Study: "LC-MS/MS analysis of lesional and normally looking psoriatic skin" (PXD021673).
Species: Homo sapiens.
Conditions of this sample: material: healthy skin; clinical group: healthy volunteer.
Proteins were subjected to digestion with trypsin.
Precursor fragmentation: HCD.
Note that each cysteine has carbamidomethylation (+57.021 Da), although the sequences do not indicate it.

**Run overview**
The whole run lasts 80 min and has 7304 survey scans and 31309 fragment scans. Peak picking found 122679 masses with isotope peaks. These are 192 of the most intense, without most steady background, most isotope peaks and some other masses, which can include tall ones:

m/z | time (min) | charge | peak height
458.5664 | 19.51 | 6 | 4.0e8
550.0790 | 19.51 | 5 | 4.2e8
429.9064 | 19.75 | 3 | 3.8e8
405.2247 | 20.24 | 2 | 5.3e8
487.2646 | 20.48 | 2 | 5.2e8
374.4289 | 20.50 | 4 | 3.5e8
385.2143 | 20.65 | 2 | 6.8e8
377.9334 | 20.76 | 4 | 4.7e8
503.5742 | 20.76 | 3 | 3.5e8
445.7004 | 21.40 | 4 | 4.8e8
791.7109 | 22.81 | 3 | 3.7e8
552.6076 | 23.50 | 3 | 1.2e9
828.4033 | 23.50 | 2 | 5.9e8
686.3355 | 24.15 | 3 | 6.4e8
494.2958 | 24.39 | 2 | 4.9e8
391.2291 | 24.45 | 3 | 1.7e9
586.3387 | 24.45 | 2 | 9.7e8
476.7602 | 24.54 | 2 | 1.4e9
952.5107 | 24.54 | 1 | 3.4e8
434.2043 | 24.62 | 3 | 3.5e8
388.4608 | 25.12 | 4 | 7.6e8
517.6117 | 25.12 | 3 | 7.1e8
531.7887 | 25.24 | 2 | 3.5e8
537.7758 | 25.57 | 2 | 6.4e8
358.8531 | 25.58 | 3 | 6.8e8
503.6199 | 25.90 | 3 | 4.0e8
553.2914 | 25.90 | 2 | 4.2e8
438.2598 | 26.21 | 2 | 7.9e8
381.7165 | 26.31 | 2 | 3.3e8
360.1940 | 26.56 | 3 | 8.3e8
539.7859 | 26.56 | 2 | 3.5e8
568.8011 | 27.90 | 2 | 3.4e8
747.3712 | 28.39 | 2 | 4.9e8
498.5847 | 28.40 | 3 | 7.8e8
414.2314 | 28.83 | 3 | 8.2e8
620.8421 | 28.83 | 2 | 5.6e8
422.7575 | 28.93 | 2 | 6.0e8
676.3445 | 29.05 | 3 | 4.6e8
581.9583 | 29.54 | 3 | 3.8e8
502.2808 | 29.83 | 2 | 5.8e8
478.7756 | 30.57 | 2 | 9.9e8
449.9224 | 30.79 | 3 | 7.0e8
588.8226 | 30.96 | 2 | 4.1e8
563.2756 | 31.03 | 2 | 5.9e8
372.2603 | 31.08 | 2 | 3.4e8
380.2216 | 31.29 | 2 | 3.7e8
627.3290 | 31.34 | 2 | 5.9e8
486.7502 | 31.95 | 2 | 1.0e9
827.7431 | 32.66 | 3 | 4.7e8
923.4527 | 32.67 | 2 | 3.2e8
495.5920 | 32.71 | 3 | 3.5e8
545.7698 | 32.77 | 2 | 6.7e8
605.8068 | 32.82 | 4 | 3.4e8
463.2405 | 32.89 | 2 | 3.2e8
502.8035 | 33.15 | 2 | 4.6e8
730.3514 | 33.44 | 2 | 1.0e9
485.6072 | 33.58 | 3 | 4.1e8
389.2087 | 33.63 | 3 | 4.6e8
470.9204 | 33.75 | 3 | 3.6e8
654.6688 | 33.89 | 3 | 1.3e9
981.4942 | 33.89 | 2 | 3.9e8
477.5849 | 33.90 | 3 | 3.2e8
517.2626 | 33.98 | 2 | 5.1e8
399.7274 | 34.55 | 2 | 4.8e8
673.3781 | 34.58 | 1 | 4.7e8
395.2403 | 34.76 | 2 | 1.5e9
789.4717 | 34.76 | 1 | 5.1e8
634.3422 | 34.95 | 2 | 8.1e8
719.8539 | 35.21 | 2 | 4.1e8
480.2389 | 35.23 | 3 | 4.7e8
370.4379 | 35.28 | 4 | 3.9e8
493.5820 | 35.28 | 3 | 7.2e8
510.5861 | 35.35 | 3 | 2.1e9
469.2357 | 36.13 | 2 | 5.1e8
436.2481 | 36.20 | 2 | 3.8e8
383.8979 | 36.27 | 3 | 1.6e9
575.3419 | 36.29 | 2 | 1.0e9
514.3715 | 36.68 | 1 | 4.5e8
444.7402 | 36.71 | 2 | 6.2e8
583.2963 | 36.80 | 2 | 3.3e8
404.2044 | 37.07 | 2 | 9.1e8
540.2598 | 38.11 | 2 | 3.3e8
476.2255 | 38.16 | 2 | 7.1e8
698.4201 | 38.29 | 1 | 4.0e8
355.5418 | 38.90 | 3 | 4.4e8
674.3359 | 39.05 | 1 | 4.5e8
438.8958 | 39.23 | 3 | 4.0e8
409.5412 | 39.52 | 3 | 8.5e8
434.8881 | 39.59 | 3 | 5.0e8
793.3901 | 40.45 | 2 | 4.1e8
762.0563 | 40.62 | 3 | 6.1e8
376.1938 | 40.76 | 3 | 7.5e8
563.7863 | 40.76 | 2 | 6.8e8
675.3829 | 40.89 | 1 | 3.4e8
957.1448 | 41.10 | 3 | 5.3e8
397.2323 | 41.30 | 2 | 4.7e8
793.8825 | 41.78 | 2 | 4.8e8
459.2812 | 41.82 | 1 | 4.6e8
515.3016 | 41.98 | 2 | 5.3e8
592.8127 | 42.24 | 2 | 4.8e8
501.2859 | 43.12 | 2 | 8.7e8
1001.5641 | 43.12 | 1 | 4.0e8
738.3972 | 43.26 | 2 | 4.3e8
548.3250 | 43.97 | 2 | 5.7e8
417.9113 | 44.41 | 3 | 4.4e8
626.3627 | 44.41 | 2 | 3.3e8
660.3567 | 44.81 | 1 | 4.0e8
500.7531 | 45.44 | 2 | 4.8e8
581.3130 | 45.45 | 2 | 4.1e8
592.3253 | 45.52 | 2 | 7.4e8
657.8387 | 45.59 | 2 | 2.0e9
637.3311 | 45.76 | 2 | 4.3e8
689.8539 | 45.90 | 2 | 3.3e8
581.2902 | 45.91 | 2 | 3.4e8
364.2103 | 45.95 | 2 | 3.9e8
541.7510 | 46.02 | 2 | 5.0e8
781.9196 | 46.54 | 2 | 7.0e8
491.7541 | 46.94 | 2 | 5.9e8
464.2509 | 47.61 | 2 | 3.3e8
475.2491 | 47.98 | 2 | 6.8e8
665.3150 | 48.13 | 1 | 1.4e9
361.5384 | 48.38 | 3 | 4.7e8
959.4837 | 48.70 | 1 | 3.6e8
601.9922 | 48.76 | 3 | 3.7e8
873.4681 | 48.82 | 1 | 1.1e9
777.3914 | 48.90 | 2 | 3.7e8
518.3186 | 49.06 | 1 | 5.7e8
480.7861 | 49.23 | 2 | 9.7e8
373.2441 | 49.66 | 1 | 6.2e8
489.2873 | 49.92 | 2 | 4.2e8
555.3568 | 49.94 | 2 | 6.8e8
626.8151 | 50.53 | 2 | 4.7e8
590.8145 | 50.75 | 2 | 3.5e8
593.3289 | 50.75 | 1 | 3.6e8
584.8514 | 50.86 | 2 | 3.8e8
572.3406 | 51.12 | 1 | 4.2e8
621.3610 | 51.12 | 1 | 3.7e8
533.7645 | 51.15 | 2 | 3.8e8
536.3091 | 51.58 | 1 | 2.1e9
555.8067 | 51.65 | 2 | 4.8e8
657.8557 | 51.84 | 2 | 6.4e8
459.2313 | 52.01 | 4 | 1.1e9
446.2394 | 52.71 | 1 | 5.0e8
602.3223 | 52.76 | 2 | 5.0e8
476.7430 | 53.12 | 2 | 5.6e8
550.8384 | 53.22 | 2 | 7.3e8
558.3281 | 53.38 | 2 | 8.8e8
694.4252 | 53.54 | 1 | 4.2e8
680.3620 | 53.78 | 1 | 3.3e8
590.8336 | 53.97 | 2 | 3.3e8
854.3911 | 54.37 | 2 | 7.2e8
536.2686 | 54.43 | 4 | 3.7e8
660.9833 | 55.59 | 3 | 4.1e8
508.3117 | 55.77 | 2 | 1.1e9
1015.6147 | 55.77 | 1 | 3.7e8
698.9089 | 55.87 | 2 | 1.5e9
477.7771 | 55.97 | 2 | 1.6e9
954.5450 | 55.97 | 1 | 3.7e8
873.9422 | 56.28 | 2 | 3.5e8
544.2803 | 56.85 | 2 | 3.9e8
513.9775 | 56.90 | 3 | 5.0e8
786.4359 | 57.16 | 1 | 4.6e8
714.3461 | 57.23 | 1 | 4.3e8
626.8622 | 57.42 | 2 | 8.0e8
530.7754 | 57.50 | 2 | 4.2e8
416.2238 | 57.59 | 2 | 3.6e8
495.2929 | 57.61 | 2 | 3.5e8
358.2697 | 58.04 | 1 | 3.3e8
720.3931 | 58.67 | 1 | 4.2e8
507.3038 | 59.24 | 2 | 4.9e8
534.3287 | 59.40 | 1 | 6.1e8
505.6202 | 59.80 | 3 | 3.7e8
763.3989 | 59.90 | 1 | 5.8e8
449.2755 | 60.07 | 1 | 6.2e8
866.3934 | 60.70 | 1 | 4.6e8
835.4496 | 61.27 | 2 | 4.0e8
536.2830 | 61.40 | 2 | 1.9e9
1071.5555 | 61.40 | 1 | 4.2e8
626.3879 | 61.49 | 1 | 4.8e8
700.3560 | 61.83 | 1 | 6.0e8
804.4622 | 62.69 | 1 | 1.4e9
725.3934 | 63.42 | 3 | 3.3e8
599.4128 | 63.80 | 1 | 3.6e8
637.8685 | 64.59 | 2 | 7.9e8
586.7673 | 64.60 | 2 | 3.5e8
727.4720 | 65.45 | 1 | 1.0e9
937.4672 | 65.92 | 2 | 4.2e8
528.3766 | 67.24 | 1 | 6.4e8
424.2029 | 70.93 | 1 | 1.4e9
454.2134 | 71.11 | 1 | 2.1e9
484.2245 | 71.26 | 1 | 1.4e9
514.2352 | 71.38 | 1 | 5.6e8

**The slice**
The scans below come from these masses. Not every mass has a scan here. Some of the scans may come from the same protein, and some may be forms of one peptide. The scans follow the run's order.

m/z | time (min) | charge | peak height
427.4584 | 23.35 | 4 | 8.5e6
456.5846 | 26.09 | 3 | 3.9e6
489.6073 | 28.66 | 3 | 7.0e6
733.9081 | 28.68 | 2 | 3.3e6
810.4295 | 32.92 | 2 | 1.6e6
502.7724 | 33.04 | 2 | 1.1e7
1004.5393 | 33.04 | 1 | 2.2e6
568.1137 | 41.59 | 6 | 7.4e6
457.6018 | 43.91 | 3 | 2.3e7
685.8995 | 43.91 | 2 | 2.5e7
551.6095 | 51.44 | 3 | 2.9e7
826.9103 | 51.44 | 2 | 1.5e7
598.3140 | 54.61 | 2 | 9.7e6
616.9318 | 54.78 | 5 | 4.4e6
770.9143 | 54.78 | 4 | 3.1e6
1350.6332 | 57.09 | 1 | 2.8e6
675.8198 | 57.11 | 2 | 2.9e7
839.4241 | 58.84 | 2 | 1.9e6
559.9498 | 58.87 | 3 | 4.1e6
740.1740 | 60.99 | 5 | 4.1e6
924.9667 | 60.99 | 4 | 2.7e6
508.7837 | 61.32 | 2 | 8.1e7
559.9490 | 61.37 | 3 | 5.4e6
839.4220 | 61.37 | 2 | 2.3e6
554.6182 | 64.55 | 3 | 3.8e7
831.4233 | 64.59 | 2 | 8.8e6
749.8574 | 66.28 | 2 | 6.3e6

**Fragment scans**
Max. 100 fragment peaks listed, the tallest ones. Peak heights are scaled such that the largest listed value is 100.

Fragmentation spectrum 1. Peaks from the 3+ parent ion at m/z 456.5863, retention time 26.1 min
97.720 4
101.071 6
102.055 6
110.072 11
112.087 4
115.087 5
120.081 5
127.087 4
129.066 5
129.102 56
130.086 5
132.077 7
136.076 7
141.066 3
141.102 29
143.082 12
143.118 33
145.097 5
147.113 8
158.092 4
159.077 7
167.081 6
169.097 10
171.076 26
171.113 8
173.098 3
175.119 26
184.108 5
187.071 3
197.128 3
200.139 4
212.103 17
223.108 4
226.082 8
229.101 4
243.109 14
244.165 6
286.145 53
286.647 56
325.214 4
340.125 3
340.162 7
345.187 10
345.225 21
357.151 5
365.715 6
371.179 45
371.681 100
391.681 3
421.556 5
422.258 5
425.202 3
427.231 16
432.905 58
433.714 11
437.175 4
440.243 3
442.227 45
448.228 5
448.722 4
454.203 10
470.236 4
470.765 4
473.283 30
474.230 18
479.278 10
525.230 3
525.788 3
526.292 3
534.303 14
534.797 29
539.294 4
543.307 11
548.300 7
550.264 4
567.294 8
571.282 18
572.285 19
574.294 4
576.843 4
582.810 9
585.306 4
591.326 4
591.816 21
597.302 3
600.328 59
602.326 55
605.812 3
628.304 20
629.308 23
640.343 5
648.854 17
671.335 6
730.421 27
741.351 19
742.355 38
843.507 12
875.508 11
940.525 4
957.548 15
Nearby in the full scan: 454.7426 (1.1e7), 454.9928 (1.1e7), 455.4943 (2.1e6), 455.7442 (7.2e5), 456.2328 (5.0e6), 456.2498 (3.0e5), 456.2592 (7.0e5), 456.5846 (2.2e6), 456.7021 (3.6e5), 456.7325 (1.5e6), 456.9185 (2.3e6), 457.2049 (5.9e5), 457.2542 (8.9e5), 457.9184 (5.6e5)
Peak assignments: y1 (175.119) | y3 (345.225) | y4 (473.283) | y5 (602.326) | y6 (730.421) | y6^2+ (365.715) | y7 (843.507) | y7^2+ (422.258) | y8 (957.548) | y8^2+ (479.278) | y9^2+ (543.307) | y10^2+ (600.328) | y11^2+ (648.854) | y11^3+ (432.905) | b2 (169.097) | y1-NH3 (158.092) | y8-NH3 (940.525) | y8-NH3^2+ (470.765) | y9-H2O^2+ (534.303) | y9-NH3^2+ (534.797) | y10-H2O^2+ (591.326) | y10-NH3^2+ (591.816) | y11-NH3^2+ (640.343) | a2 (141.102) | int(PNQ) (340.162) | int(NQN) (357.151) | int(PNQN) (454.203) | int(NQNL) (470.236) | imm Q (101.071) | imm E (102.055) | imm R-NH3 (112.087)
Match: APNQNLKEQGLR (0.99)
Protein: Collagen alpha-2(VI) chain (COL6A2, P12110)

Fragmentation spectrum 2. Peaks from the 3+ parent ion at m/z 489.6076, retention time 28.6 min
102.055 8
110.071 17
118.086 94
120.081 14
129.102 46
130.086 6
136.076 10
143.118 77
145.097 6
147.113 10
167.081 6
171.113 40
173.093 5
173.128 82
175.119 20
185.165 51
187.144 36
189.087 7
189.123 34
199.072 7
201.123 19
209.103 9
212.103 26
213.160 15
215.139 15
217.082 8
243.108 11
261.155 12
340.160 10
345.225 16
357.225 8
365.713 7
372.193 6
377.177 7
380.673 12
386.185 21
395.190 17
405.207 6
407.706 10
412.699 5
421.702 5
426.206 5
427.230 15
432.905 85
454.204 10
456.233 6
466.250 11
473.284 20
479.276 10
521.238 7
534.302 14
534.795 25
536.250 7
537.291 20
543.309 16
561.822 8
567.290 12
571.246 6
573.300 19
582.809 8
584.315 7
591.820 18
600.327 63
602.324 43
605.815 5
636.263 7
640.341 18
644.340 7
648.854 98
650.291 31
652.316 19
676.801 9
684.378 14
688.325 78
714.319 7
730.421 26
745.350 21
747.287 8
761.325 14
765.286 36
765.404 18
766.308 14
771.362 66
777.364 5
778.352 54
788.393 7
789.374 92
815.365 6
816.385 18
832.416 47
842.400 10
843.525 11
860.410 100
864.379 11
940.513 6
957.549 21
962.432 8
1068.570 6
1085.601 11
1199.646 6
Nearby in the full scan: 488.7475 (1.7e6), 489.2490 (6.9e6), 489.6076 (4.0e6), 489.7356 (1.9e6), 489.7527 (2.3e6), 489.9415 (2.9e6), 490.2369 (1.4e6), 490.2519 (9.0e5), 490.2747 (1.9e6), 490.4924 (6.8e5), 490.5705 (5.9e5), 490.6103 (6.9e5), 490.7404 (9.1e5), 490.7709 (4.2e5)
Relative to scan 1, the neutral mass is about 99.06 Da heavier. The peaks in common include that scan's y6, y6^2+, y8, y8^2+, y9^2+, y10^2+, y11^2+ and y11^3+.
Peak assignments: y1 (175.119) | y3 (345.225) | y4 (473.284) | y5 (602.324) | y6 (730.421) | y6^2+ (365.713) | y8 (957.549) | y8^2+ (479.276) | y9 (1085.601) | y9^2+ (543.309) | y10 (1199.646) | y10^2+ (600.327) | y11^2+ (648.854) | y11^3+ (432.905) | y12^2+ (684.378) | b2 (171.113) | y5-H2O (584.315) | y8-NH3 (940.513) | y9-NH3 (1068.570) | y9-H2O^2+ (534.302) | y9-NH3^2+ (534.795) | y10-NH3^2+ (591.820) | y11-NH3^2+ (640.341) | a2 (143.118) | int(PNQ) (340.160) | int(PNQN) (454.204) | int(PNQNL) (567.290) | imm E (102.055)
Match: VAPNQNLKEQGLR (0.99)
Protein: Collagen alpha-2(VI) chain (COL6A2, P12110)

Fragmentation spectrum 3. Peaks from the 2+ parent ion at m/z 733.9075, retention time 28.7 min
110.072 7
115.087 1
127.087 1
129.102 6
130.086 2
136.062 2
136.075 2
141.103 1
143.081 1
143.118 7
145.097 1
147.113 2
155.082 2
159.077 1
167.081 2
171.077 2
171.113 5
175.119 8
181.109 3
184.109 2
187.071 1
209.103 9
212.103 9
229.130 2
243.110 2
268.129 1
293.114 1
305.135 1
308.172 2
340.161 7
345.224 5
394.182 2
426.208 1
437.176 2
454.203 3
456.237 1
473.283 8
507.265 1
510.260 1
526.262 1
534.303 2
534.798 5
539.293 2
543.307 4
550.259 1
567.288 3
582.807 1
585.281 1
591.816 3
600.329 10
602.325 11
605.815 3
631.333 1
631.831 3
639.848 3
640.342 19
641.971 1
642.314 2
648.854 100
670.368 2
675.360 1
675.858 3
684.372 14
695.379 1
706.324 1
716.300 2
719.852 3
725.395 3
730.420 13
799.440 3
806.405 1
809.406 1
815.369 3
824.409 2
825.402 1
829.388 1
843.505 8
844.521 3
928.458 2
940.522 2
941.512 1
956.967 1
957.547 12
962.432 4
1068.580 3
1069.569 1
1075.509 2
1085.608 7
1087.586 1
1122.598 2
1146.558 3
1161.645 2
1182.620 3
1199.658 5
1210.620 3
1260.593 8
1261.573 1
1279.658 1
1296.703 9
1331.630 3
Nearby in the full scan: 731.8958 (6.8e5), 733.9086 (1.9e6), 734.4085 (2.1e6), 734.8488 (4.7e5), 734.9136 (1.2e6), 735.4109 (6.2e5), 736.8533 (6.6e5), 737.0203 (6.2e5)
The same neutral mass as scan 2, in a different charge state and at about the same time. Recurring here: that scan's y6, y8, y9, y9^2+, y10, y10^2+, y11^2+ and y12^2+.
Peak assignments: y1 (175.119) | y3 (345.224) | y4 (473.283) | y5 (602.325) | y6 (730.420) | y7 (843.505) | y8 (957.547) | y9 (1085.608) | y9^2+ (543.307) | y10 (1199.658) | y10^2+ (600.329) | y11 (1296.703) | y11^2+ (648.854) | y12^2+ (684.372) | b2 (171.113) | b10 (1122.598) | y8-NH3 (940.522) | y9-NH3 (1068.580) | y9-H2O^2+ (534.303) | y9-NH3^2+ (534.798) | y10-NH3 (1182.620) | y10-NH3^2+ (591.816) | y11-H2O^2+ (639.848) | y11-NH3^2+ (640.342) | y12-NH3^2+ (675.858) | a2 (143.118) | p-NH3^2+ (725.395) | int(PN-CO) (184.109) | int(PN) (212.103) | int(NQ) (243.110) | int(PNQ) (340.161) | int(PNQN) (454.203) | int(PNQNL) (567.288) | int(PNQNLK) (695.379)
Match: VAPNQNLKEQGLR (0.99)
Protein: Collagen alpha-2(VI) chain (COL6A2, P12110)

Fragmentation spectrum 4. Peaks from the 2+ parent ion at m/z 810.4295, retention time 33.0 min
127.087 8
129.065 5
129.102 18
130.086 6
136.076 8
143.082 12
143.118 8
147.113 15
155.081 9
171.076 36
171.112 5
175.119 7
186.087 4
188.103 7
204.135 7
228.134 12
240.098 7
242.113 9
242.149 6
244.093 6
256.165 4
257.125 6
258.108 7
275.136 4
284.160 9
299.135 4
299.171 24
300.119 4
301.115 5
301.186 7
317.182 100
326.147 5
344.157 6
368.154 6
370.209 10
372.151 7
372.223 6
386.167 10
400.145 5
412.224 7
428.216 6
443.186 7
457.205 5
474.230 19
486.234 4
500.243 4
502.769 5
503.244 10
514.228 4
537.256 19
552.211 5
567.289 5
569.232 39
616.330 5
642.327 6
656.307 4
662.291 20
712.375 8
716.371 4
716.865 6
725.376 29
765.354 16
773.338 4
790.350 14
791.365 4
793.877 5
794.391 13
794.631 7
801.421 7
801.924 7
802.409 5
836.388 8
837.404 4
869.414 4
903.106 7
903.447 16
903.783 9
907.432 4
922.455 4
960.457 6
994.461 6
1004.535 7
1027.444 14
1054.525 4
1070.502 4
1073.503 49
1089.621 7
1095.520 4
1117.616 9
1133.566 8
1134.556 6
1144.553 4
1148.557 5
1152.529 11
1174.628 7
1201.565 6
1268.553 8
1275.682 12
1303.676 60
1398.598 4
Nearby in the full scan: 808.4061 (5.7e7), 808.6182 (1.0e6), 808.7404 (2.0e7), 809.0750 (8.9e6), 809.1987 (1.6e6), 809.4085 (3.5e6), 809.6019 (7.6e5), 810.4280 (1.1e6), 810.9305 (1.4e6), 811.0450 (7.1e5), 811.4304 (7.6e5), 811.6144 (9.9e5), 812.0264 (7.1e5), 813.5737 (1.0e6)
Peak assignments: y1 (147.113) | y2 (204.135) | y3 (317.182) | y5 (503.244) | y6 (616.330) | y15^2+ (725.376) | b2 (171.112) | b3 (284.160) | b11 (1004.535) | b11^2+ (502.769) | b12 (1117.616) | b13 (1174.628) | b14 (1303.676) | y1-H2O (129.102) | y1-NH3 (130.086) | y3-H2O (299.171) | y4-H2O (428.216) | y15-H2O^2+ (716.371) | y15-NH3^2+ (716.865) | a2 (143.118) | a3 (256.165) | a12 (1089.621) | a14 (1275.682) | p-H2O^2+ (801.421) | p-NH3^2+ (801.924) | int(GAL) (242.149) | int(QGA) (257.125) | int(GEP[Oxidation]) (300.119) | int(QGAL) (370.209)
Match: GLP[Oxidation]GPRGPQGALGEP[Oxidation]GK (0.70); none of these (0.30)
Protein: Collagen alpha-2(VI) chain (COL6A2, P12110), if the peptide is right

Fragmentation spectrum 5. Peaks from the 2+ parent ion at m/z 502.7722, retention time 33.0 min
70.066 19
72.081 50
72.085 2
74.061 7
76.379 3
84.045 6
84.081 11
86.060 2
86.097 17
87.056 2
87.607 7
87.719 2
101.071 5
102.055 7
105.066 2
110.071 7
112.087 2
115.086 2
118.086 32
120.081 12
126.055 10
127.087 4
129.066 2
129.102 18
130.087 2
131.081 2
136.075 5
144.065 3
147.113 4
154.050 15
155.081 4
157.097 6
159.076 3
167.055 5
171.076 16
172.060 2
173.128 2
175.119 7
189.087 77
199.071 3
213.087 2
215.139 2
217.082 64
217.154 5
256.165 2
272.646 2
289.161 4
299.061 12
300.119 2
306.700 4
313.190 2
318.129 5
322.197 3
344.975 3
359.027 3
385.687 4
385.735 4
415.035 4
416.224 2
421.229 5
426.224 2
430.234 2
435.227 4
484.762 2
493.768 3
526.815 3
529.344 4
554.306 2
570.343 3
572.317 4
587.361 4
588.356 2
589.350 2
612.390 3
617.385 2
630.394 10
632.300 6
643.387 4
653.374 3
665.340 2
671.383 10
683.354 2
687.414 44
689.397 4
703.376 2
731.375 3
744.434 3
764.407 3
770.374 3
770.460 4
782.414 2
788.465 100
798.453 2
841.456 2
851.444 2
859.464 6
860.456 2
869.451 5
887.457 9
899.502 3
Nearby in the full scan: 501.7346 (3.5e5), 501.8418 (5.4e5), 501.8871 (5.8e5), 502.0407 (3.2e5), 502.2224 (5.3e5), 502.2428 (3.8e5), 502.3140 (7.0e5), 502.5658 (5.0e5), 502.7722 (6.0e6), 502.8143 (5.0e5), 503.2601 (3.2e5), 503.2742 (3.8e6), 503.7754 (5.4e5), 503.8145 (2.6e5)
Peak assignments: y1 (118.086) | y2 (217.154) | y5 (529.344) | y6 (630.394) | y7 (687.414) | y8 (788.465) | b2 (217.082) | b3 (318.129) | b6 (632.300) | b7 (731.375) | b9 (887.457) | y3-H2O (256.165) | y6-H2O (612.390) | y8-H2O (770.460) | y8-H2O^2+ (385.735) | y9-H2O (899.502) | b2-H2O (199.071) | b3-H2O (300.119) | b8-H2O (770.374) | b8-H2O^2+ (385.687) | b9-H2O (869.451) | b9-H2O^2+ (435.227) | a2 (189.087) | a7 (703.376) | a9 (859.464) | p-H2O^2+ (493.768) | int(VG-CO) (129.102) | int(TG-CO) (131.081) | int(VG) (157.097) | int(TG) (159.076) | int(TGTR) (416.224) | imm V (72.081) | imm T (74.061) | imm E-H2O (84.045) | imm E (102.055) | imm R-NH3 (112.087)
Match: SETGTRVGVV (0.99)
Protein: Collagen alpha-2(VI) chain (COL6A2, P12110)

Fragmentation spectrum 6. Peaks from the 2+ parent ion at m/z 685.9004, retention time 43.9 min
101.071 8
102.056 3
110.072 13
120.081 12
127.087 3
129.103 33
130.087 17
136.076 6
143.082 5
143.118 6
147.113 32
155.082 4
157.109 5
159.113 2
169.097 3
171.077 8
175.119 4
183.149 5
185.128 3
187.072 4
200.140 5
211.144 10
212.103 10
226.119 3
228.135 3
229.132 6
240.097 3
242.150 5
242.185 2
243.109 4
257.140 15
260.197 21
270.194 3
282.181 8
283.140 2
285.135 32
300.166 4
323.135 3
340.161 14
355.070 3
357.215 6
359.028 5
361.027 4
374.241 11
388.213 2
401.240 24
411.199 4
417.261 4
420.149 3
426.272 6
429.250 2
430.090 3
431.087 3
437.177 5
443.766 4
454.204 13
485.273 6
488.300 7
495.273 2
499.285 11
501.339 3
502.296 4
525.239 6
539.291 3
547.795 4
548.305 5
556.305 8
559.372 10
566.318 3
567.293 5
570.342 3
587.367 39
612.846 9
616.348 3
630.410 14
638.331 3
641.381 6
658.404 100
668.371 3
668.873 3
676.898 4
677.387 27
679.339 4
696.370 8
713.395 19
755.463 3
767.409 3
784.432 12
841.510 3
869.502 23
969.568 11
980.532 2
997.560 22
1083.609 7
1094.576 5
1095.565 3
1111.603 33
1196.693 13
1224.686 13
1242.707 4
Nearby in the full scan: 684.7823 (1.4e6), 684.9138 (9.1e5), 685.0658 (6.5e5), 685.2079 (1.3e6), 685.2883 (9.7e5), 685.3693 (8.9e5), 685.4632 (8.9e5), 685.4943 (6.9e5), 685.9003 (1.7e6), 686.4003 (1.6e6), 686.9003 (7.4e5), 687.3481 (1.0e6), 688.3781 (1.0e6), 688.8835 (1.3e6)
Peak assignments: y1 (147.113) | y2 (260.197) | y3 (374.241) | y4 (502.296) | y5 (616.348) | y6 (713.395) | y7 (784.432) | b2 (270.194) | b3 (417.261) | b4 (488.300) | b5 (587.367) | b6 (658.404) | b7 (755.463) | b8 (869.502) | b9 (997.560) | b9^2+ (499.285) | b10 (1111.603) | b10^2+ (556.305) | b11 (1224.686) | b11^2+ (612.846) | y1-H2O (129.103) | y1-NH3 (130.087) | y2-H2O (242.185) | y3-NH3 (357.215) | y4-NH3 (485.273) | y6-NH3 (696.370) | y7-NH3 (767.409) | b5-NH3 (570.342) | b6-NH3 (641.381) | b9-NH3 (980.532) | b10-NH3 (1094.576) | b10-NH3^2+ (547.795) | a5 (559.372) | a6 (630.410) | a8 (841.510) | a9 (969.568) | a10 (1083.609) | a11 (1196.693) | p-H2O^2+ (676.898) | p-NH3^2+ (677.387) | int(AP) (169.097) | int(NL-CO) (200.140) | int(PN) (212.103) | int(NL) (228.135) | int(AVA) (242.150) | int(NQ) (243.109) | int(APN) (283.140) | int(PNQ) (340.161) | int(APNQ) (411.199) | int(PNQN) (454.204) | int(PNQNL) (567.293) | imm Q (101.071) | imm F (120.081)
Match: RLFAVAPNQNLK (0.99)
Protein: Collagen alpha-2(VI) chain (COL6A2, P12110)

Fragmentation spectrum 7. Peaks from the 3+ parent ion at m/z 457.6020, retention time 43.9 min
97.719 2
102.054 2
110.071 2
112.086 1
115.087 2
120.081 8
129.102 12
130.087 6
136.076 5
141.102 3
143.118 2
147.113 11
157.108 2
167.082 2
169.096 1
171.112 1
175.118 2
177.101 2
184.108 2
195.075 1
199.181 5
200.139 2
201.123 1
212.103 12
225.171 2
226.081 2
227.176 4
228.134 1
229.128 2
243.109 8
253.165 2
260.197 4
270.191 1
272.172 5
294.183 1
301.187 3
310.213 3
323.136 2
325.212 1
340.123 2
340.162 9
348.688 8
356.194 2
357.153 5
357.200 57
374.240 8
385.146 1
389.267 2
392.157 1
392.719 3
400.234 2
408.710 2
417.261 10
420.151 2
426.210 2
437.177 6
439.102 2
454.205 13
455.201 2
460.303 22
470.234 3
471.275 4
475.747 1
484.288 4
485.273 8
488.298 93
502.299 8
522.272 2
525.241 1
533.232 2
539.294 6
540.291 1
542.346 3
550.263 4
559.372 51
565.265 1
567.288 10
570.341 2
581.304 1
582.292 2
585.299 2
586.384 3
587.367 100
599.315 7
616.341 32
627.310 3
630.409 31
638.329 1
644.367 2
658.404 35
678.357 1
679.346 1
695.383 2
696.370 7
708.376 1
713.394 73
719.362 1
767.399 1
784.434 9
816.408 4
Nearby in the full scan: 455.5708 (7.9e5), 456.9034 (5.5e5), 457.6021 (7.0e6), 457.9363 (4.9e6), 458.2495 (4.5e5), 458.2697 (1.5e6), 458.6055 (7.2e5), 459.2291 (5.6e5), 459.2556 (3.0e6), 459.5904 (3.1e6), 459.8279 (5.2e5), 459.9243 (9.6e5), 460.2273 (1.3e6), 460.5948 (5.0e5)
Same neutral mass as scan 6, in a different charge state and at about the same time. The peaks in common include scan 6's b6, y1, y2, y3, y4, y5, y6 and y7.
Peak assignments: y1 (147.113) | y2 (260.197) | y3 (374.240) | y4 (502.299) | y5 (616.341) | y6 (713.394) | y6^2+ (357.200) | y7 (784.434) | y7^2+ (392.719) | b2 (270.191) | b3 (417.261) | b4 (488.298) | b5 (587.367) | b6 (658.404) | y1-H2O (129.102) | y1-NH3 (130.087) | y4-H2O (484.288) | y4-NH3 (485.273) | y5-NH3 (599.315) | y6-NH3 (696.370) | y6-NH3^2+ (348.688) | y7-NH3 (767.399) | b2-NH3 (253.165) | b3-NH3 (400.234) | b4-NH3 (471.275) | b5-NH3 (570.341) | a3 (389.267) | a4 (460.303) | a5 (559.372) | a6 (630.409) | int(AP-CO) (141.102) | int(AV-CO) (143.118) | int(AP) (169.096) | int(AV) (171.112) | int(PN-CO) (184.108) | int(NL-CO) (200.139) | int(PN) (212.103) | int(NL) (228.134) | int(NQ) (243.109) | int(PNQ) (340.162) | int(QNL) (356.194) | int(NQN) (357.153) | int(PNQN) (454.205) | int(NQNL) (470.234) | int(PNQNL) (567.288) | imm R-NH3 (112.086) | imm F (120.081)
Match: RLFAVAPNQNLK (0.99)
Protein: Collagen alpha-2(VI) chain (COL6A2, P12110)

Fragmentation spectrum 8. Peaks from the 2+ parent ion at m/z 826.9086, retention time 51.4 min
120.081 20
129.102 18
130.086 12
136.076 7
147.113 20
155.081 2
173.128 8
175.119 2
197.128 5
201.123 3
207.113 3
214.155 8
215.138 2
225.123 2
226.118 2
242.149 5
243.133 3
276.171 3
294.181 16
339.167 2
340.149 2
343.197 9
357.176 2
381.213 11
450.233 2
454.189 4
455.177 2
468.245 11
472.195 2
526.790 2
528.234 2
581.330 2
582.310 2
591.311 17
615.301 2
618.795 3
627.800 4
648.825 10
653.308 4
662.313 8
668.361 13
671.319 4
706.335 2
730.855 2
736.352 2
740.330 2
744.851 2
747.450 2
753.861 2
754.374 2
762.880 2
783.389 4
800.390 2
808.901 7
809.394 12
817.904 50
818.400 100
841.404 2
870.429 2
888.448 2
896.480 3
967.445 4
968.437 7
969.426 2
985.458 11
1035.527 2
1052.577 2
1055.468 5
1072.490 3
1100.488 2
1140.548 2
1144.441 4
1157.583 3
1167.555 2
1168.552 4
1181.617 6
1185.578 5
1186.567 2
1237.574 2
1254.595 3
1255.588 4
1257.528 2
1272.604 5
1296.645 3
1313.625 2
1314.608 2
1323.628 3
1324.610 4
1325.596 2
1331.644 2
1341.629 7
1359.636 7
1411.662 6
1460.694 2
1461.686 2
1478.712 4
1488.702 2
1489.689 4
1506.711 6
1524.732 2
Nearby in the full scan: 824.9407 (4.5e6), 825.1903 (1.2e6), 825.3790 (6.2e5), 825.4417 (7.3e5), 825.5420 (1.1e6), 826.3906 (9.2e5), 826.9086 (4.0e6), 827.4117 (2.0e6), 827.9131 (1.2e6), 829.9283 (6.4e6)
Peak assignments: y1 (147.113) | y2 (294.181) | y3 (381.213) | y4 (468.245) | y5 (581.330) | y6 (668.361) | y7 (783.389) | y8 (896.480) | y9 (1052.577) | y9^2+ (526.790) | y10 (1181.617) | y10^2+ (591.311) | y11 (1296.645) | y11^2+ (648.825) | y12 (1411.662) | y12^2+ (706.335) | y13^2+ (762.880) | b2 (242.149) | b3 (357.176) | b7 (870.429) | b8 (985.458) | b9 (1072.490) | b10 (1185.578) | b11 (1272.604) | b12 (1359.636) | b13 (1506.711) | b13^2+ (753.861) | y1-H2O (129.102) | y1-NH3 (130.086) | y2-H2O (276.171) | y4-H2O (450.233) | y10-H2O^2+ (582.310) | y13-NH3^2+ (754.374) | b2-NH3 (225.123) | b3-H2O (339.167) | b3-NH3 (340.149) | b4-H2O (454.189) | b4-NH3 (455.177) | b8-H2O (967.445) | b8-NH3 (968.437) | b9-NH3 (1055.468) | b9-NH3^2+ (528.234) | b10-H2O (1167.555) | b10-NH3 (1168.552) | b11-H2O (1254.595) | b11-NH3 (1255.588) | b11-H2O^2+ (627.800) | b12-H2O (1341.629) | b12-H2O^2+ (671.319) | b13-H2O (1488.702) | b13-NH3 (1489.689) | b13-H2O^2+ (744.851) | a2 (214.155) | a10 (1157.583) | a12 (1331.644) | a13 (1478.712) | p-H2O^2+ (817.904) | p-NH3^2+ (818.400) | int(SL-CO) (173.128) | int(SL) (201.123) | imm F (120.081)
Match: QLDDERIDSLSSFK (0.99)
Protein: Collagen alpha-2(VI) chain (COL6A2, P12110)

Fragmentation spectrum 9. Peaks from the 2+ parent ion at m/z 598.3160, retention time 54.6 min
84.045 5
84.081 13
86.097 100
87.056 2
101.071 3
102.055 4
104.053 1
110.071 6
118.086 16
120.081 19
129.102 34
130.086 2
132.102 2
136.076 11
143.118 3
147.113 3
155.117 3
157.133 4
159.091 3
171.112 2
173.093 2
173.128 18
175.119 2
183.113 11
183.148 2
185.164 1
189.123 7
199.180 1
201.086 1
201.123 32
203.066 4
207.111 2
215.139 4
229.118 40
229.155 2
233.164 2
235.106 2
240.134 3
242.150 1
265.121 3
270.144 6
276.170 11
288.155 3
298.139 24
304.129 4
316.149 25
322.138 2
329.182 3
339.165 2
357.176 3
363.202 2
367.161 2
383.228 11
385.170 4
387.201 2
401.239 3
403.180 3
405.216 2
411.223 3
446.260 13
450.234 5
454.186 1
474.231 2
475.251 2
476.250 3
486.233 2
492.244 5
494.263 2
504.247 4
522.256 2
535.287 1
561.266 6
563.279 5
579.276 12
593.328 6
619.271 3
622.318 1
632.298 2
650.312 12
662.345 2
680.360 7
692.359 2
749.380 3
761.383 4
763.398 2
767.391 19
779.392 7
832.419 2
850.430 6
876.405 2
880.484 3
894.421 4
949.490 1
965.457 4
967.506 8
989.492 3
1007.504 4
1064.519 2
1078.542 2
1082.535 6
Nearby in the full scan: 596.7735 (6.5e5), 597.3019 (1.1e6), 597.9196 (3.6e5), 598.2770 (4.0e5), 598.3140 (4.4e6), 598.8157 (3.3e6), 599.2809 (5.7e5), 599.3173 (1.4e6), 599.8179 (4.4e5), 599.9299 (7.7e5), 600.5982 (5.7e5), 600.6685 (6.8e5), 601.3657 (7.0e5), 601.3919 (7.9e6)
Peak assignments: y1 (118.086) | y2 (189.123) | y4 (446.260) | y5 (593.328) | y6 (680.360) | y7 (767.391) | y8 (880.484) | y9 (967.506) | y10 (1082.535) | b2 (229.118) | b3 (316.149) | b9 (1007.504) | b10 (1078.542) | y2-H2O (171.112) | y6-H2O (662.345) | y7-H2O (749.380) | y9-H2O (949.490) | y9-H2O^2+ (475.251) | y10-H2O (1064.519) | b3-H2O (298.139) | b4-H2O (411.223) | b9-H2O (989.492) | a2 (201.123) | a3 (288.155) | int(EA-CO) (173.093) | int(EA) (201.086) | int(DS) (203.066) | int(SF-CO) (207.111) | int(SF) (235.106) | int(FK) (276.170) | int(SSF-H2O) (304.129) | int(SSF) (322.138) | int(KEA) (329.182) | int(SFK) (363.202) | int(FKE-H2O) (387.201) | int(DSLS) (403.180) | int(FKE) (405.216) | int(SSFK) (450.234) | int(FKEA) (476.250) | int(SFKE) (492.244) | imm E-H2O (84.045) | imm K-NH3 (84.081) | imm L/I (86.097) | imm E (102.055) | imm F (120.081)
Match: IDSLSSFKEAV (0.99)
Protein: Collagen alpha-2(VI) chain (COL6A2, P12110)

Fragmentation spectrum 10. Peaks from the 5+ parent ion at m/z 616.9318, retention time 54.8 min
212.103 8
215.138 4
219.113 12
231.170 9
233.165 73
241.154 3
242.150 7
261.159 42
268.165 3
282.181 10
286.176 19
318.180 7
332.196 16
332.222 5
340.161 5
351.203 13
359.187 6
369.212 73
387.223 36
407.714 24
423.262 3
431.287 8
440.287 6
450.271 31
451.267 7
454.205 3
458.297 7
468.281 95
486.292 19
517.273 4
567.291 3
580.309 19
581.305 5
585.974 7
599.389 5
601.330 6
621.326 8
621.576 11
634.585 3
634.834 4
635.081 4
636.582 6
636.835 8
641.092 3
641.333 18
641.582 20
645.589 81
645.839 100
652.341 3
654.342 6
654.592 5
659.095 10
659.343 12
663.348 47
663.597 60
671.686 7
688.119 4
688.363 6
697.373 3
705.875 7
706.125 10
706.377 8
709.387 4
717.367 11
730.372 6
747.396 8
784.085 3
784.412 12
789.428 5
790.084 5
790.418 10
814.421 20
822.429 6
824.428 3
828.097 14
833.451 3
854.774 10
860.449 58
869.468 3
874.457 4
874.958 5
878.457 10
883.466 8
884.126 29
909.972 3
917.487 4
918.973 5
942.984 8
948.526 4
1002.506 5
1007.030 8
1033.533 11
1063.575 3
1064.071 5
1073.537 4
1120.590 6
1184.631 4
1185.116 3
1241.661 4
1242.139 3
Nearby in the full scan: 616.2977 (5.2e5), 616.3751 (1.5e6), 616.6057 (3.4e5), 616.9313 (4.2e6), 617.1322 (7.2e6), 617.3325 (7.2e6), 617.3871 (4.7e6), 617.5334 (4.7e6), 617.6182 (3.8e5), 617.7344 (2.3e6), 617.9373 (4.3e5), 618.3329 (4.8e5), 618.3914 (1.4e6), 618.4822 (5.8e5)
Peak assignments: y3 (451.267) | y4 (580.309) | y5 (717.367) | y5^2+ (359.187) | y6 (814.421) | y6^2+ (407.714) | y8 (1002.506) | y9 (1073.537) | y15^2+ (878.457) | y15^3+ (585.974) | y16^2+ (942.984) | y17^2+ (1007.030) | y17^3+ (671.686) | y18^2+ (1063.575) | y18^3+ (709.387) | y19^2+ (1120.590) | y19^3+ (747.396) | y20^2+ (1184.631) | y20^3+ (790.084) | y21^3+ (828.097) | y22^3+ (860.449) | y23^3+ (884.126) | b2 (261.159) | b3 (332.196) | b8-NH3 (824.428) | a2 (233.165) | int(AVA) (242.150) | int(VAP) (268.165) | int(FAV) (318.180) | int(PNQ) (340.161) | int(PNQN) (454.205) | int(PNQNL) (567.291) | y20^3+ iso1 (790.418) | y18^2+ iso1 (1064.071)
Match: LFAVAPNQNLKEQGLRDIASTPHELYR (0.99)
Protein: Collagen alpha-2(VI) chain (COL6A2, P12110)

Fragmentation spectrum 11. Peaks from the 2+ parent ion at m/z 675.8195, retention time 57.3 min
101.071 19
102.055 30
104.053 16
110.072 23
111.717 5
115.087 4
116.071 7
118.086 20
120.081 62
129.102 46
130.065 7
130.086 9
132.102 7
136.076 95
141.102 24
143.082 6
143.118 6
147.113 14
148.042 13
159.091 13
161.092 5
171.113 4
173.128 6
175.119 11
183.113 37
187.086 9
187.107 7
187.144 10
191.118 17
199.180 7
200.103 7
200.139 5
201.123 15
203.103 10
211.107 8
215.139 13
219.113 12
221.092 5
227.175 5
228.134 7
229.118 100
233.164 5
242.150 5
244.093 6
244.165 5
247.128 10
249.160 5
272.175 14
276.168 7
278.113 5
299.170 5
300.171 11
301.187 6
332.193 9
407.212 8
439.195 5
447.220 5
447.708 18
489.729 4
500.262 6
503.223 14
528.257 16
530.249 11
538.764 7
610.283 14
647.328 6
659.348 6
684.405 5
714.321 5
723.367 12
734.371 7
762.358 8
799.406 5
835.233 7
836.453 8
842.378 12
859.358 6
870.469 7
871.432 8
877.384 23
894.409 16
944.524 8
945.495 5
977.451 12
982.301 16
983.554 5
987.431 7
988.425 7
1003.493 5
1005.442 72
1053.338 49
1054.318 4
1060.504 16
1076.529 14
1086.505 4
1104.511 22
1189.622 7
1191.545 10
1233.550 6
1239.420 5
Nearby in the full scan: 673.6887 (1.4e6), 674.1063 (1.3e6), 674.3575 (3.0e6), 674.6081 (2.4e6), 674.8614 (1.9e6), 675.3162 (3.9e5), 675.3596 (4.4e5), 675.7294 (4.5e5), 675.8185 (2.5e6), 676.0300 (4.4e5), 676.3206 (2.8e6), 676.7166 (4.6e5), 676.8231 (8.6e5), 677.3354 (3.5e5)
Peak assignments: y1 (118.086) | y2 (247.128) | b2 (221.092) | b3 (278.113) | b5 (528.257) | b7 (762.358) | b8 (877.384) | b8^2+ (439.195) | b9 (1005.442) | b9^2+ (503.223) | b10 (1104.511) | b11 (1233.550) | y2-H2O (229.118) | b9-H2O (987.431) | b10-H2O (1086.505) | a5 (500.262) | a9 (977.451) | int(GGL) (228.134) | imm Q (101.071) | imm E (102.055) | imm H (110.072) | imm F (120.081) | imm Y (136.076)
Match: YGGLHFSDQVEV (0.99)
Protein: Collagen alpha-2(VI) chain (COL6A2, P12110)

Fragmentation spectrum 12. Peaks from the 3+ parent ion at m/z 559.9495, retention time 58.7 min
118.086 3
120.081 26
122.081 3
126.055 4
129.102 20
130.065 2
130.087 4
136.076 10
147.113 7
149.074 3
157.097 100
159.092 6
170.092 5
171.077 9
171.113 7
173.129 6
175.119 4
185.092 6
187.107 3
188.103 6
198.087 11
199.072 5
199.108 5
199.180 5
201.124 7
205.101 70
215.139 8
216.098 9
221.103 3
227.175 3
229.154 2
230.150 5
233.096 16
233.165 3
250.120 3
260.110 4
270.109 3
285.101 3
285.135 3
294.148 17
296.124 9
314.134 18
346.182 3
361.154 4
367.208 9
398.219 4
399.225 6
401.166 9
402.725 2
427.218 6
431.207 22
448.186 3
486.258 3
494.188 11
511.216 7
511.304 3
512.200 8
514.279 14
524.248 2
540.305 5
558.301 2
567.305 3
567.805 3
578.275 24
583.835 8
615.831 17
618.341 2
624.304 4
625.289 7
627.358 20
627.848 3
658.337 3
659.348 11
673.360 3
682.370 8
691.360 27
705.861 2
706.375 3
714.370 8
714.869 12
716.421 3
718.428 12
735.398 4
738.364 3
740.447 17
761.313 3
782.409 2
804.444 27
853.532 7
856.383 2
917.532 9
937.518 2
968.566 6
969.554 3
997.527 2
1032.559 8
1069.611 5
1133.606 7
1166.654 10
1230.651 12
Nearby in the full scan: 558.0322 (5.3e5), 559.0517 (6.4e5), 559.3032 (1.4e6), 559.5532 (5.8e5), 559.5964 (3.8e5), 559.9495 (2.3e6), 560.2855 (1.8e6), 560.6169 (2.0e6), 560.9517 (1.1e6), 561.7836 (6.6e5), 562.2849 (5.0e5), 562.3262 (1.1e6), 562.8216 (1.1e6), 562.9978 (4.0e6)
Peak assignments: y1 (147.113) | y2 (294.148) | y3 (431.207) | y4 (578.275) | y5 (691.360) | y5^2+ (346.182) | y6 (804.444) | y6^2+ (402.725) | y7 (917.532) | y8 (1032.559) | y9 (1133.606) | y9^2+ (567.305) | y10 (1230.651) | y10^2+ (615.831) | y11^2+ (659.348) | b2 (233.096) | b3 (361.154) | b4 (448.186) | b7 (761.313) | y1-H2O (129.102) | y1-NH3 (130.087) | y2-CH4SO (230.150) | y3-CH4SO (367.208) | y4-CH4SO (514.279) | y5-CH4SO (627.358) | y6-CH4SO (740.447) | y7-CH4SO (853.532) | y9-CH4SO (1069.611) | y9-H2O^2+ (558.301) | y10-CH4SO (1166.654) | y10-CH4SO^2+ (583.835) | y12-H2O^2+ (714.370) | y12-NH3^2+ (714.869) | b8-H2O (856.383) | a2 (205.101) | int(PTD-H2O) (296.124) | int(PTD) (314.134) | int(LFH) (398.219) | int(SPTD) (401.166) | int(PTDI) (427.218) | int(LLFH) (511.304) | int(PTDIL) (540.305) | imm F (120.081) | y9^2+ iso1 (567.805)
Match: TMQSPTDILLFHM[Oxidation]K (0.99)
Protein: Collagen alpha-2(VI) chain (COL6A2, P12110)

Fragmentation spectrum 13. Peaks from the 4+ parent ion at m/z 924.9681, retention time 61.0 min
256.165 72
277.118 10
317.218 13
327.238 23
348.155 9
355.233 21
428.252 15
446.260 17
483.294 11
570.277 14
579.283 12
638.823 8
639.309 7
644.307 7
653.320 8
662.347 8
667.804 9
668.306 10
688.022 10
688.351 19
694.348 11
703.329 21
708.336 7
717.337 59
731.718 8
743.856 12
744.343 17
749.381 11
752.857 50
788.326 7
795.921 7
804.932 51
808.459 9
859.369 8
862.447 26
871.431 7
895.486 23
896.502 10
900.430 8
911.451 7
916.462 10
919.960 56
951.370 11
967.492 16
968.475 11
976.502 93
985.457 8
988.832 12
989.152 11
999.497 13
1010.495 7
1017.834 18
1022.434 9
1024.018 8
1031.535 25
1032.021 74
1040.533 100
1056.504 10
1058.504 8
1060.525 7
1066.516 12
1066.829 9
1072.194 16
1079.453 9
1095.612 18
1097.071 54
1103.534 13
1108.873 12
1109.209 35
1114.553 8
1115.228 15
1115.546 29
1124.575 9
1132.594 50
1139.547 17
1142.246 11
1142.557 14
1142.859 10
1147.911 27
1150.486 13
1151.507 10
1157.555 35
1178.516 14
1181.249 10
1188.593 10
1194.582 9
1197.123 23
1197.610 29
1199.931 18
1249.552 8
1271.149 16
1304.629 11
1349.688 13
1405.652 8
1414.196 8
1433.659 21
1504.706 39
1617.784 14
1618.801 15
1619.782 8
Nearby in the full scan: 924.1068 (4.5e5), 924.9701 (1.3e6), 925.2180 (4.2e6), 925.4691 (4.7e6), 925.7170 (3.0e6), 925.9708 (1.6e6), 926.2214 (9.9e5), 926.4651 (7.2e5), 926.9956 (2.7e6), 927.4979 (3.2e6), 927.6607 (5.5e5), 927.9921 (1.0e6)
Peak assignments: y3 (317.218) | y4 (446.260) | y7 (808.459) | y8 (895.486) | y10 (1095.612) | y14^2+ (804.932) | y15^2+ (862.447) | y16^2+ (919.960) | y17^2+ (976.502) | y18^2+ (1040.533) | y19^2+ (1097.071) | y19^3+ (731.718) | y20^2+ (1132.594) | y21^2+ (1197.123) | y24^2+ (1349.688) | y25^2+ (1414.196) | y26^3+ (988.832) | y27^3+ (1017.834) | y28^3+ (1072.194) | y30^3+ (1147.911) | y32^3+ (1199.931) | b3 (256.165) | b4 (355.233) | b5 (483.294) | b9 (999.497) | b10 (1056.504) | b11 (1157.555) | b11^2+ (579.283) | b12 (1304.629) | b13 (1433.659) | b13^2+ (717.337) | b14 (1504.706) | b14^2+ (752.857) | b15 (1617.784) | y4-H2O (428.252) | y14-H2O^2+ (795.921) | y16-NH3^2+ (911.451) | y17-H2O^2+ (967.492) | y18-H2O^2+ (1031.535) | y18-NH3^2+ (1032.021) | y21-NH3^2+ (1188.593) | b11-H2O (1139.547) | b11-H2O^2+ (570.277) | b12-NH3^2+ (644.307) | b13-H2O^2+ (708.336) | b14-H2O^2+ (743.856) | b14-NH3^2+ (744.343) | a4 (327.238) | int(FE) (277.118) | int(FEA) (348.155) | b15 iso1 (1618.801)
Match: VGVVQYSHEGTFEAIQLDDERIDSLSSFKEAVK (0.99)
Protein: Collagen alpha-2(VI) chain (COL6A2, P12110)

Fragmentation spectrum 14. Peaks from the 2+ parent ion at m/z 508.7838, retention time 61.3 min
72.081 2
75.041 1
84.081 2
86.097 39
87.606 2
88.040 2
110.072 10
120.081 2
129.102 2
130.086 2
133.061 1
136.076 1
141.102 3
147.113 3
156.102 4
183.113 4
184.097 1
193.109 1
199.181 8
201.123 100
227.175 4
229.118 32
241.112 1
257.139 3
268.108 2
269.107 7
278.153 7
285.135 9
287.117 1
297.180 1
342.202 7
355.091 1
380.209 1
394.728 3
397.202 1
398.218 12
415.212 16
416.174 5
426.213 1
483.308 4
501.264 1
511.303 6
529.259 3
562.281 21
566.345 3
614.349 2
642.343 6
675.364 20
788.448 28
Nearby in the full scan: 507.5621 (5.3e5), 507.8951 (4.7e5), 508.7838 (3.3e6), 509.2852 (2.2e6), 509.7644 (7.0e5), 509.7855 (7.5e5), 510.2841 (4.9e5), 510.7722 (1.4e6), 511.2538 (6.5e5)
Peak assignments: y1 (147.113) | y2 (278.153) | y3 (415.212) | y4 (562.281) | y5 (675.364) | y6 (788.448) | y6^2+ (394.728) | b2 (229.118) | b3 (342.202) | y1-H2O (129.102) | y1-NH3 (130.086) | y3-H2O (397.202) | a1 (88.040) | a2 (201.123) | int(IL-CO) (199.181) | int(IL) (227.175) | int(HM-CO) (241.112) | int(FH-CO) (257.139) | int(HM) (269.107) | int(FH) (285.135) | int(LFH) (398.218) | int(FHM) (416.174) | int(LLFH) (511.303) | int(LFHM) (529.259) | imm K-NH3 (84.081) | imm L/I (86.097) | imm H (110.072) | imm F (120.081)
Match: DILLFHMK (0.99)
Protein: Collagen alpha-2(VI) chain (COL6A2, P12110)

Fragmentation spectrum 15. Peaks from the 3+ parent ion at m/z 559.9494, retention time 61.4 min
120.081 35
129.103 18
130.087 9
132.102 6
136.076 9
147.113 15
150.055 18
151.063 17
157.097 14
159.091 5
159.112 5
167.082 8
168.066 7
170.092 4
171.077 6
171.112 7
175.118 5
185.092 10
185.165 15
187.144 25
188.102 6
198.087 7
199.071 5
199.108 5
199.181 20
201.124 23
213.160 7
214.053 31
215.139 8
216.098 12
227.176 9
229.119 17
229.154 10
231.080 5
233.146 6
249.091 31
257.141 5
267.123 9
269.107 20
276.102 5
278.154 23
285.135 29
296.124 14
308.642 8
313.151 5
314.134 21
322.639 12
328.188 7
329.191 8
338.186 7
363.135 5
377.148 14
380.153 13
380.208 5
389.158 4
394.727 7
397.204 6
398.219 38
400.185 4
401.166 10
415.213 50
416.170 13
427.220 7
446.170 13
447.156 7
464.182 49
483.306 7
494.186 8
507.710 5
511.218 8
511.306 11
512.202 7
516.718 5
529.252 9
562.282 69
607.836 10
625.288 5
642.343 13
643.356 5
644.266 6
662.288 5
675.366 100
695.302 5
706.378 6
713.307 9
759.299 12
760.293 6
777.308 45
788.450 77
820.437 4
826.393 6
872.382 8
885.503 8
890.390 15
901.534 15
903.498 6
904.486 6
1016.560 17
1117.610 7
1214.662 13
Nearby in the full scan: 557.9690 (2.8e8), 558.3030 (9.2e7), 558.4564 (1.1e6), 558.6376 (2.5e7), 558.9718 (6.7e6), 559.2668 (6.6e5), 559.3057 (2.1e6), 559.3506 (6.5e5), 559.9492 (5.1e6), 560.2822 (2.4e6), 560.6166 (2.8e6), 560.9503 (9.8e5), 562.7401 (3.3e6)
Against scan 14, this peptide measures about 661.27 Da heavier. The peaks in common include scan 14's y1, y2, y3, y4, y5, y6 and y6^2+. Moved by the same mass: that scan's b2 to 890.390 (b8 here).
Peak assignments: y1 (147.113) | y2 (278.154) | y3 (415.213) | y4 (562.282) | y5 (675.366) | y5^2+ (338.186) | y6 (788.450) | y6^2+ (394.727) | y7 (901.534) | y8 (1016.560) | y9 (1117.610) | y10 (1214.662) | y10^2+ (607.836) | b2 (249.091) | b3 (377.148) | b4 (464.182) | b6 (662.288) | b7 (777.308) | b8 (890.390) | y1-H2O (129.103) | y1-NH3 (130.087) | y3-H2O (397.204) | y11-H2O^2+ (642.343) | y12-H2O^2+ (706.378) | b2-CH4SO (185.092) | b2-H2O (231.080) | b3-CH4SO (313.151) | b4-CH4SO (400.185) | b4-H2O (446.170) | b4-NH3 (447.156) | b6-H2O (644.266) | b7-CH4SO (713.307) | b7-H2O (759.299) | b8-CH4SO (826.393) | b8-H2O (872.382) | int(PT-CO) (171.112) | int(QS-CO) (188.102) | int(QS-H2O) (198.087) | int(PT) (199.108) | int(IL-CO) (199.181) | int(DI-CO) (201.124) | int(QS) (216.098) | int(IL) (227.176) | int(DI) (229.119) | int(FH-CO) (257.141) | int(HM) (269.107) | int(M[Oxidation]Q) (276.102) | int(FH) (285.135) | int(PTD-H2O) (296.124) | int(PTD) (314.134) | int(M[Oxidation]QS) (363.135) | int(LFH) (398.219) | int(SPTD) (401.166) | int(PTDI) (427.220) | int(LLFH) (511.306) | imm F (120.081)
Match: TM[Oxidation]QSPTDILLFHMK (0.99)
Protein: Collagen alpha-2(VI) chain (COL6A2, P12110)

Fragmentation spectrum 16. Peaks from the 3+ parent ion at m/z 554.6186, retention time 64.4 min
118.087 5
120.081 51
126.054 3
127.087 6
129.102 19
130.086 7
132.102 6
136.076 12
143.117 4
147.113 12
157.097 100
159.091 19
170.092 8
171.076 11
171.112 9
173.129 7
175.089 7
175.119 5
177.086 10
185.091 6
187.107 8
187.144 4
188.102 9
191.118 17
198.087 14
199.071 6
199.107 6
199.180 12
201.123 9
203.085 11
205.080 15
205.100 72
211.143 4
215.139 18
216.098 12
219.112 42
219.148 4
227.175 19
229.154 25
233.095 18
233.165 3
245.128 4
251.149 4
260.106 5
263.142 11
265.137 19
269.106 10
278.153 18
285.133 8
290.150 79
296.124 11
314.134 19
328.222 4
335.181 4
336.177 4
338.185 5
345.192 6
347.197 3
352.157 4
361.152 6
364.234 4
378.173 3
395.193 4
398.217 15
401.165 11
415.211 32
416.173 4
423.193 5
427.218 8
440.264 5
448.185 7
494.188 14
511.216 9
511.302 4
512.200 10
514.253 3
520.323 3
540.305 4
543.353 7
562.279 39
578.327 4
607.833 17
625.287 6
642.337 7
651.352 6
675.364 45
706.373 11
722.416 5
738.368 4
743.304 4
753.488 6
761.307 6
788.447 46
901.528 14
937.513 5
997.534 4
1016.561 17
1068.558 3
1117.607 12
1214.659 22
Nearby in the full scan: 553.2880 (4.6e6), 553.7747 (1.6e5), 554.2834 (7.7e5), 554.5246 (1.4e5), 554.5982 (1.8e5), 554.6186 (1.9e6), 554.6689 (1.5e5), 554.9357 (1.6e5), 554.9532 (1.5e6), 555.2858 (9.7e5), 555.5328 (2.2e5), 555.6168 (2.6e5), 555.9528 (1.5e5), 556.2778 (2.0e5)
Relative to scan 15, this peptide measures about 15.99 Da lighter. The peaks in common include scan 15's y5, y5^2+, y6, y7, y8, y9, y10 and y10^2+. Shifted by that mass: scan 15's b2 to 233.095, b3 to 361.152, b4 to 448.185, b7 to 761.307.
Peak assignments: y1 (147.113) | y2 (278.153) | y3 (415.211) | y4 (562.279) | y5 (675.364) | y5^2+ (338.185) | y6 (788.447) | y7 (901.528) | y8 (1016.561) | y9 (1117.607) | y10 (1214.659) | y10^2+ (607.833) | y11^2+ (651.352) | b2 (233.095) | b3 (361.152) | b4 (448.185) | b7 (761.307) | y1-H2O (129.102) | y1-NH3 (130.086) | y11-H2O^2+ (642.337) | y12-H2O^2+ (706.373) | b7-H2O (743.304) | a2 (205.100) | int(PTD-H2O) (296.124) | int(PTD) (314.134) | int(LFH) (398.217) | int(SPTD) (401.165) | int(FHM) (416.173) | int(PTDI) (427.218) | int(LLFH) (511.302) | int(PTDIL) (540.305) | imm F (120.081)
Match: TMQSPTDILLFHMK (0.99)
Protein: Collagen alpha-2(VI) chain (COL6A2, P12110)

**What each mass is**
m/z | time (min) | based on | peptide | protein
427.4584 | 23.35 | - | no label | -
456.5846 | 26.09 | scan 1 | APNQNLKEQGLR | COL6A2
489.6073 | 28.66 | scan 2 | VAPNQNLKEQGLR | COL6A2
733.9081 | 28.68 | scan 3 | VAPNQNLKEQGLR | COL6A2
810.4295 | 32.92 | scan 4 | GLP[Oxidation]GPRGPQGALGEP[Oxidation]GK (uncertain) | COL6A2, if the peptide is right
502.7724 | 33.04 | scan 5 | SETGTRVGVV | COL6A2
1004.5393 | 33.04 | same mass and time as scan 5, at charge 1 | SETGTRVGVV | COL6A2
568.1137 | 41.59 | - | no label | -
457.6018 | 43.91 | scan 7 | RLFAVAPNQNLK | COL6A2
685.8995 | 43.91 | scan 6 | RLFAVAPNQNLK | COL6A2
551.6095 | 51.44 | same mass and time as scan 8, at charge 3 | QLDDERIDSLSSFK | COL6A2
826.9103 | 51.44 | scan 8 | QLDDERIDSLSSFK | COL6A2
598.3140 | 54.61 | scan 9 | IDSLSSFKEAV | COL6A2
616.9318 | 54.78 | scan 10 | LFAVAPNQNLKEQGLRDIASTPHELYR | COL6A2
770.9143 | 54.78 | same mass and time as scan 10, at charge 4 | LFAVAPNQNLKEQGLRDIASTPHELYR | COL6A2
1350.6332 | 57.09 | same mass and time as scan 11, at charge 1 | YGGLHFSDQVEV | COL6A2
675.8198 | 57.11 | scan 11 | YGGLHFSDQVEV | COL6A2
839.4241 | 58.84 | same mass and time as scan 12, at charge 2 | TMQSPTDILLFHM[Oxidation]K | COL6A2
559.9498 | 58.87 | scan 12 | TMQSPTDILLFHM[Oxidation]K | COL6A2
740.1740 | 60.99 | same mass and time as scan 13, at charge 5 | VGVVQYSHEGTFEAIQLDDERIDSLSSFKEAVK | COL6A2
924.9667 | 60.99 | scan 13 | VGVVQYSHEGTFEAIQLDDERIDSLSSFKEAVK | COL6A2
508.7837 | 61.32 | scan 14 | DILLFHMK | COL6A2
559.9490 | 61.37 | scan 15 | TM[Oxidation]QSPTDILLFHMK | COL6A2
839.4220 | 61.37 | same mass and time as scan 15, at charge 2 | TM[Oxidation]QSPTDILLFHMK | COL6A2
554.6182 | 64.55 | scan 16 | TMQSPTDILLFHMK | COL6A2
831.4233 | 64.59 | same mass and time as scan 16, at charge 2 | TMQSPTDILLFHMK | COL6A2
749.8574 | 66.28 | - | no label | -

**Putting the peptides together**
- Scans 1, 2, 3, 5, 6, 7, 8, 9, 10, 11, 12, 13, 14, 15 and 16: 11 peptides of Collagen alpha-2(VI) chain (COL6A2, P12110). These scans cover residues 58-71, 96-107, 186-213 and 654-692 of its 1019 residues. Scan 4 may belong here too.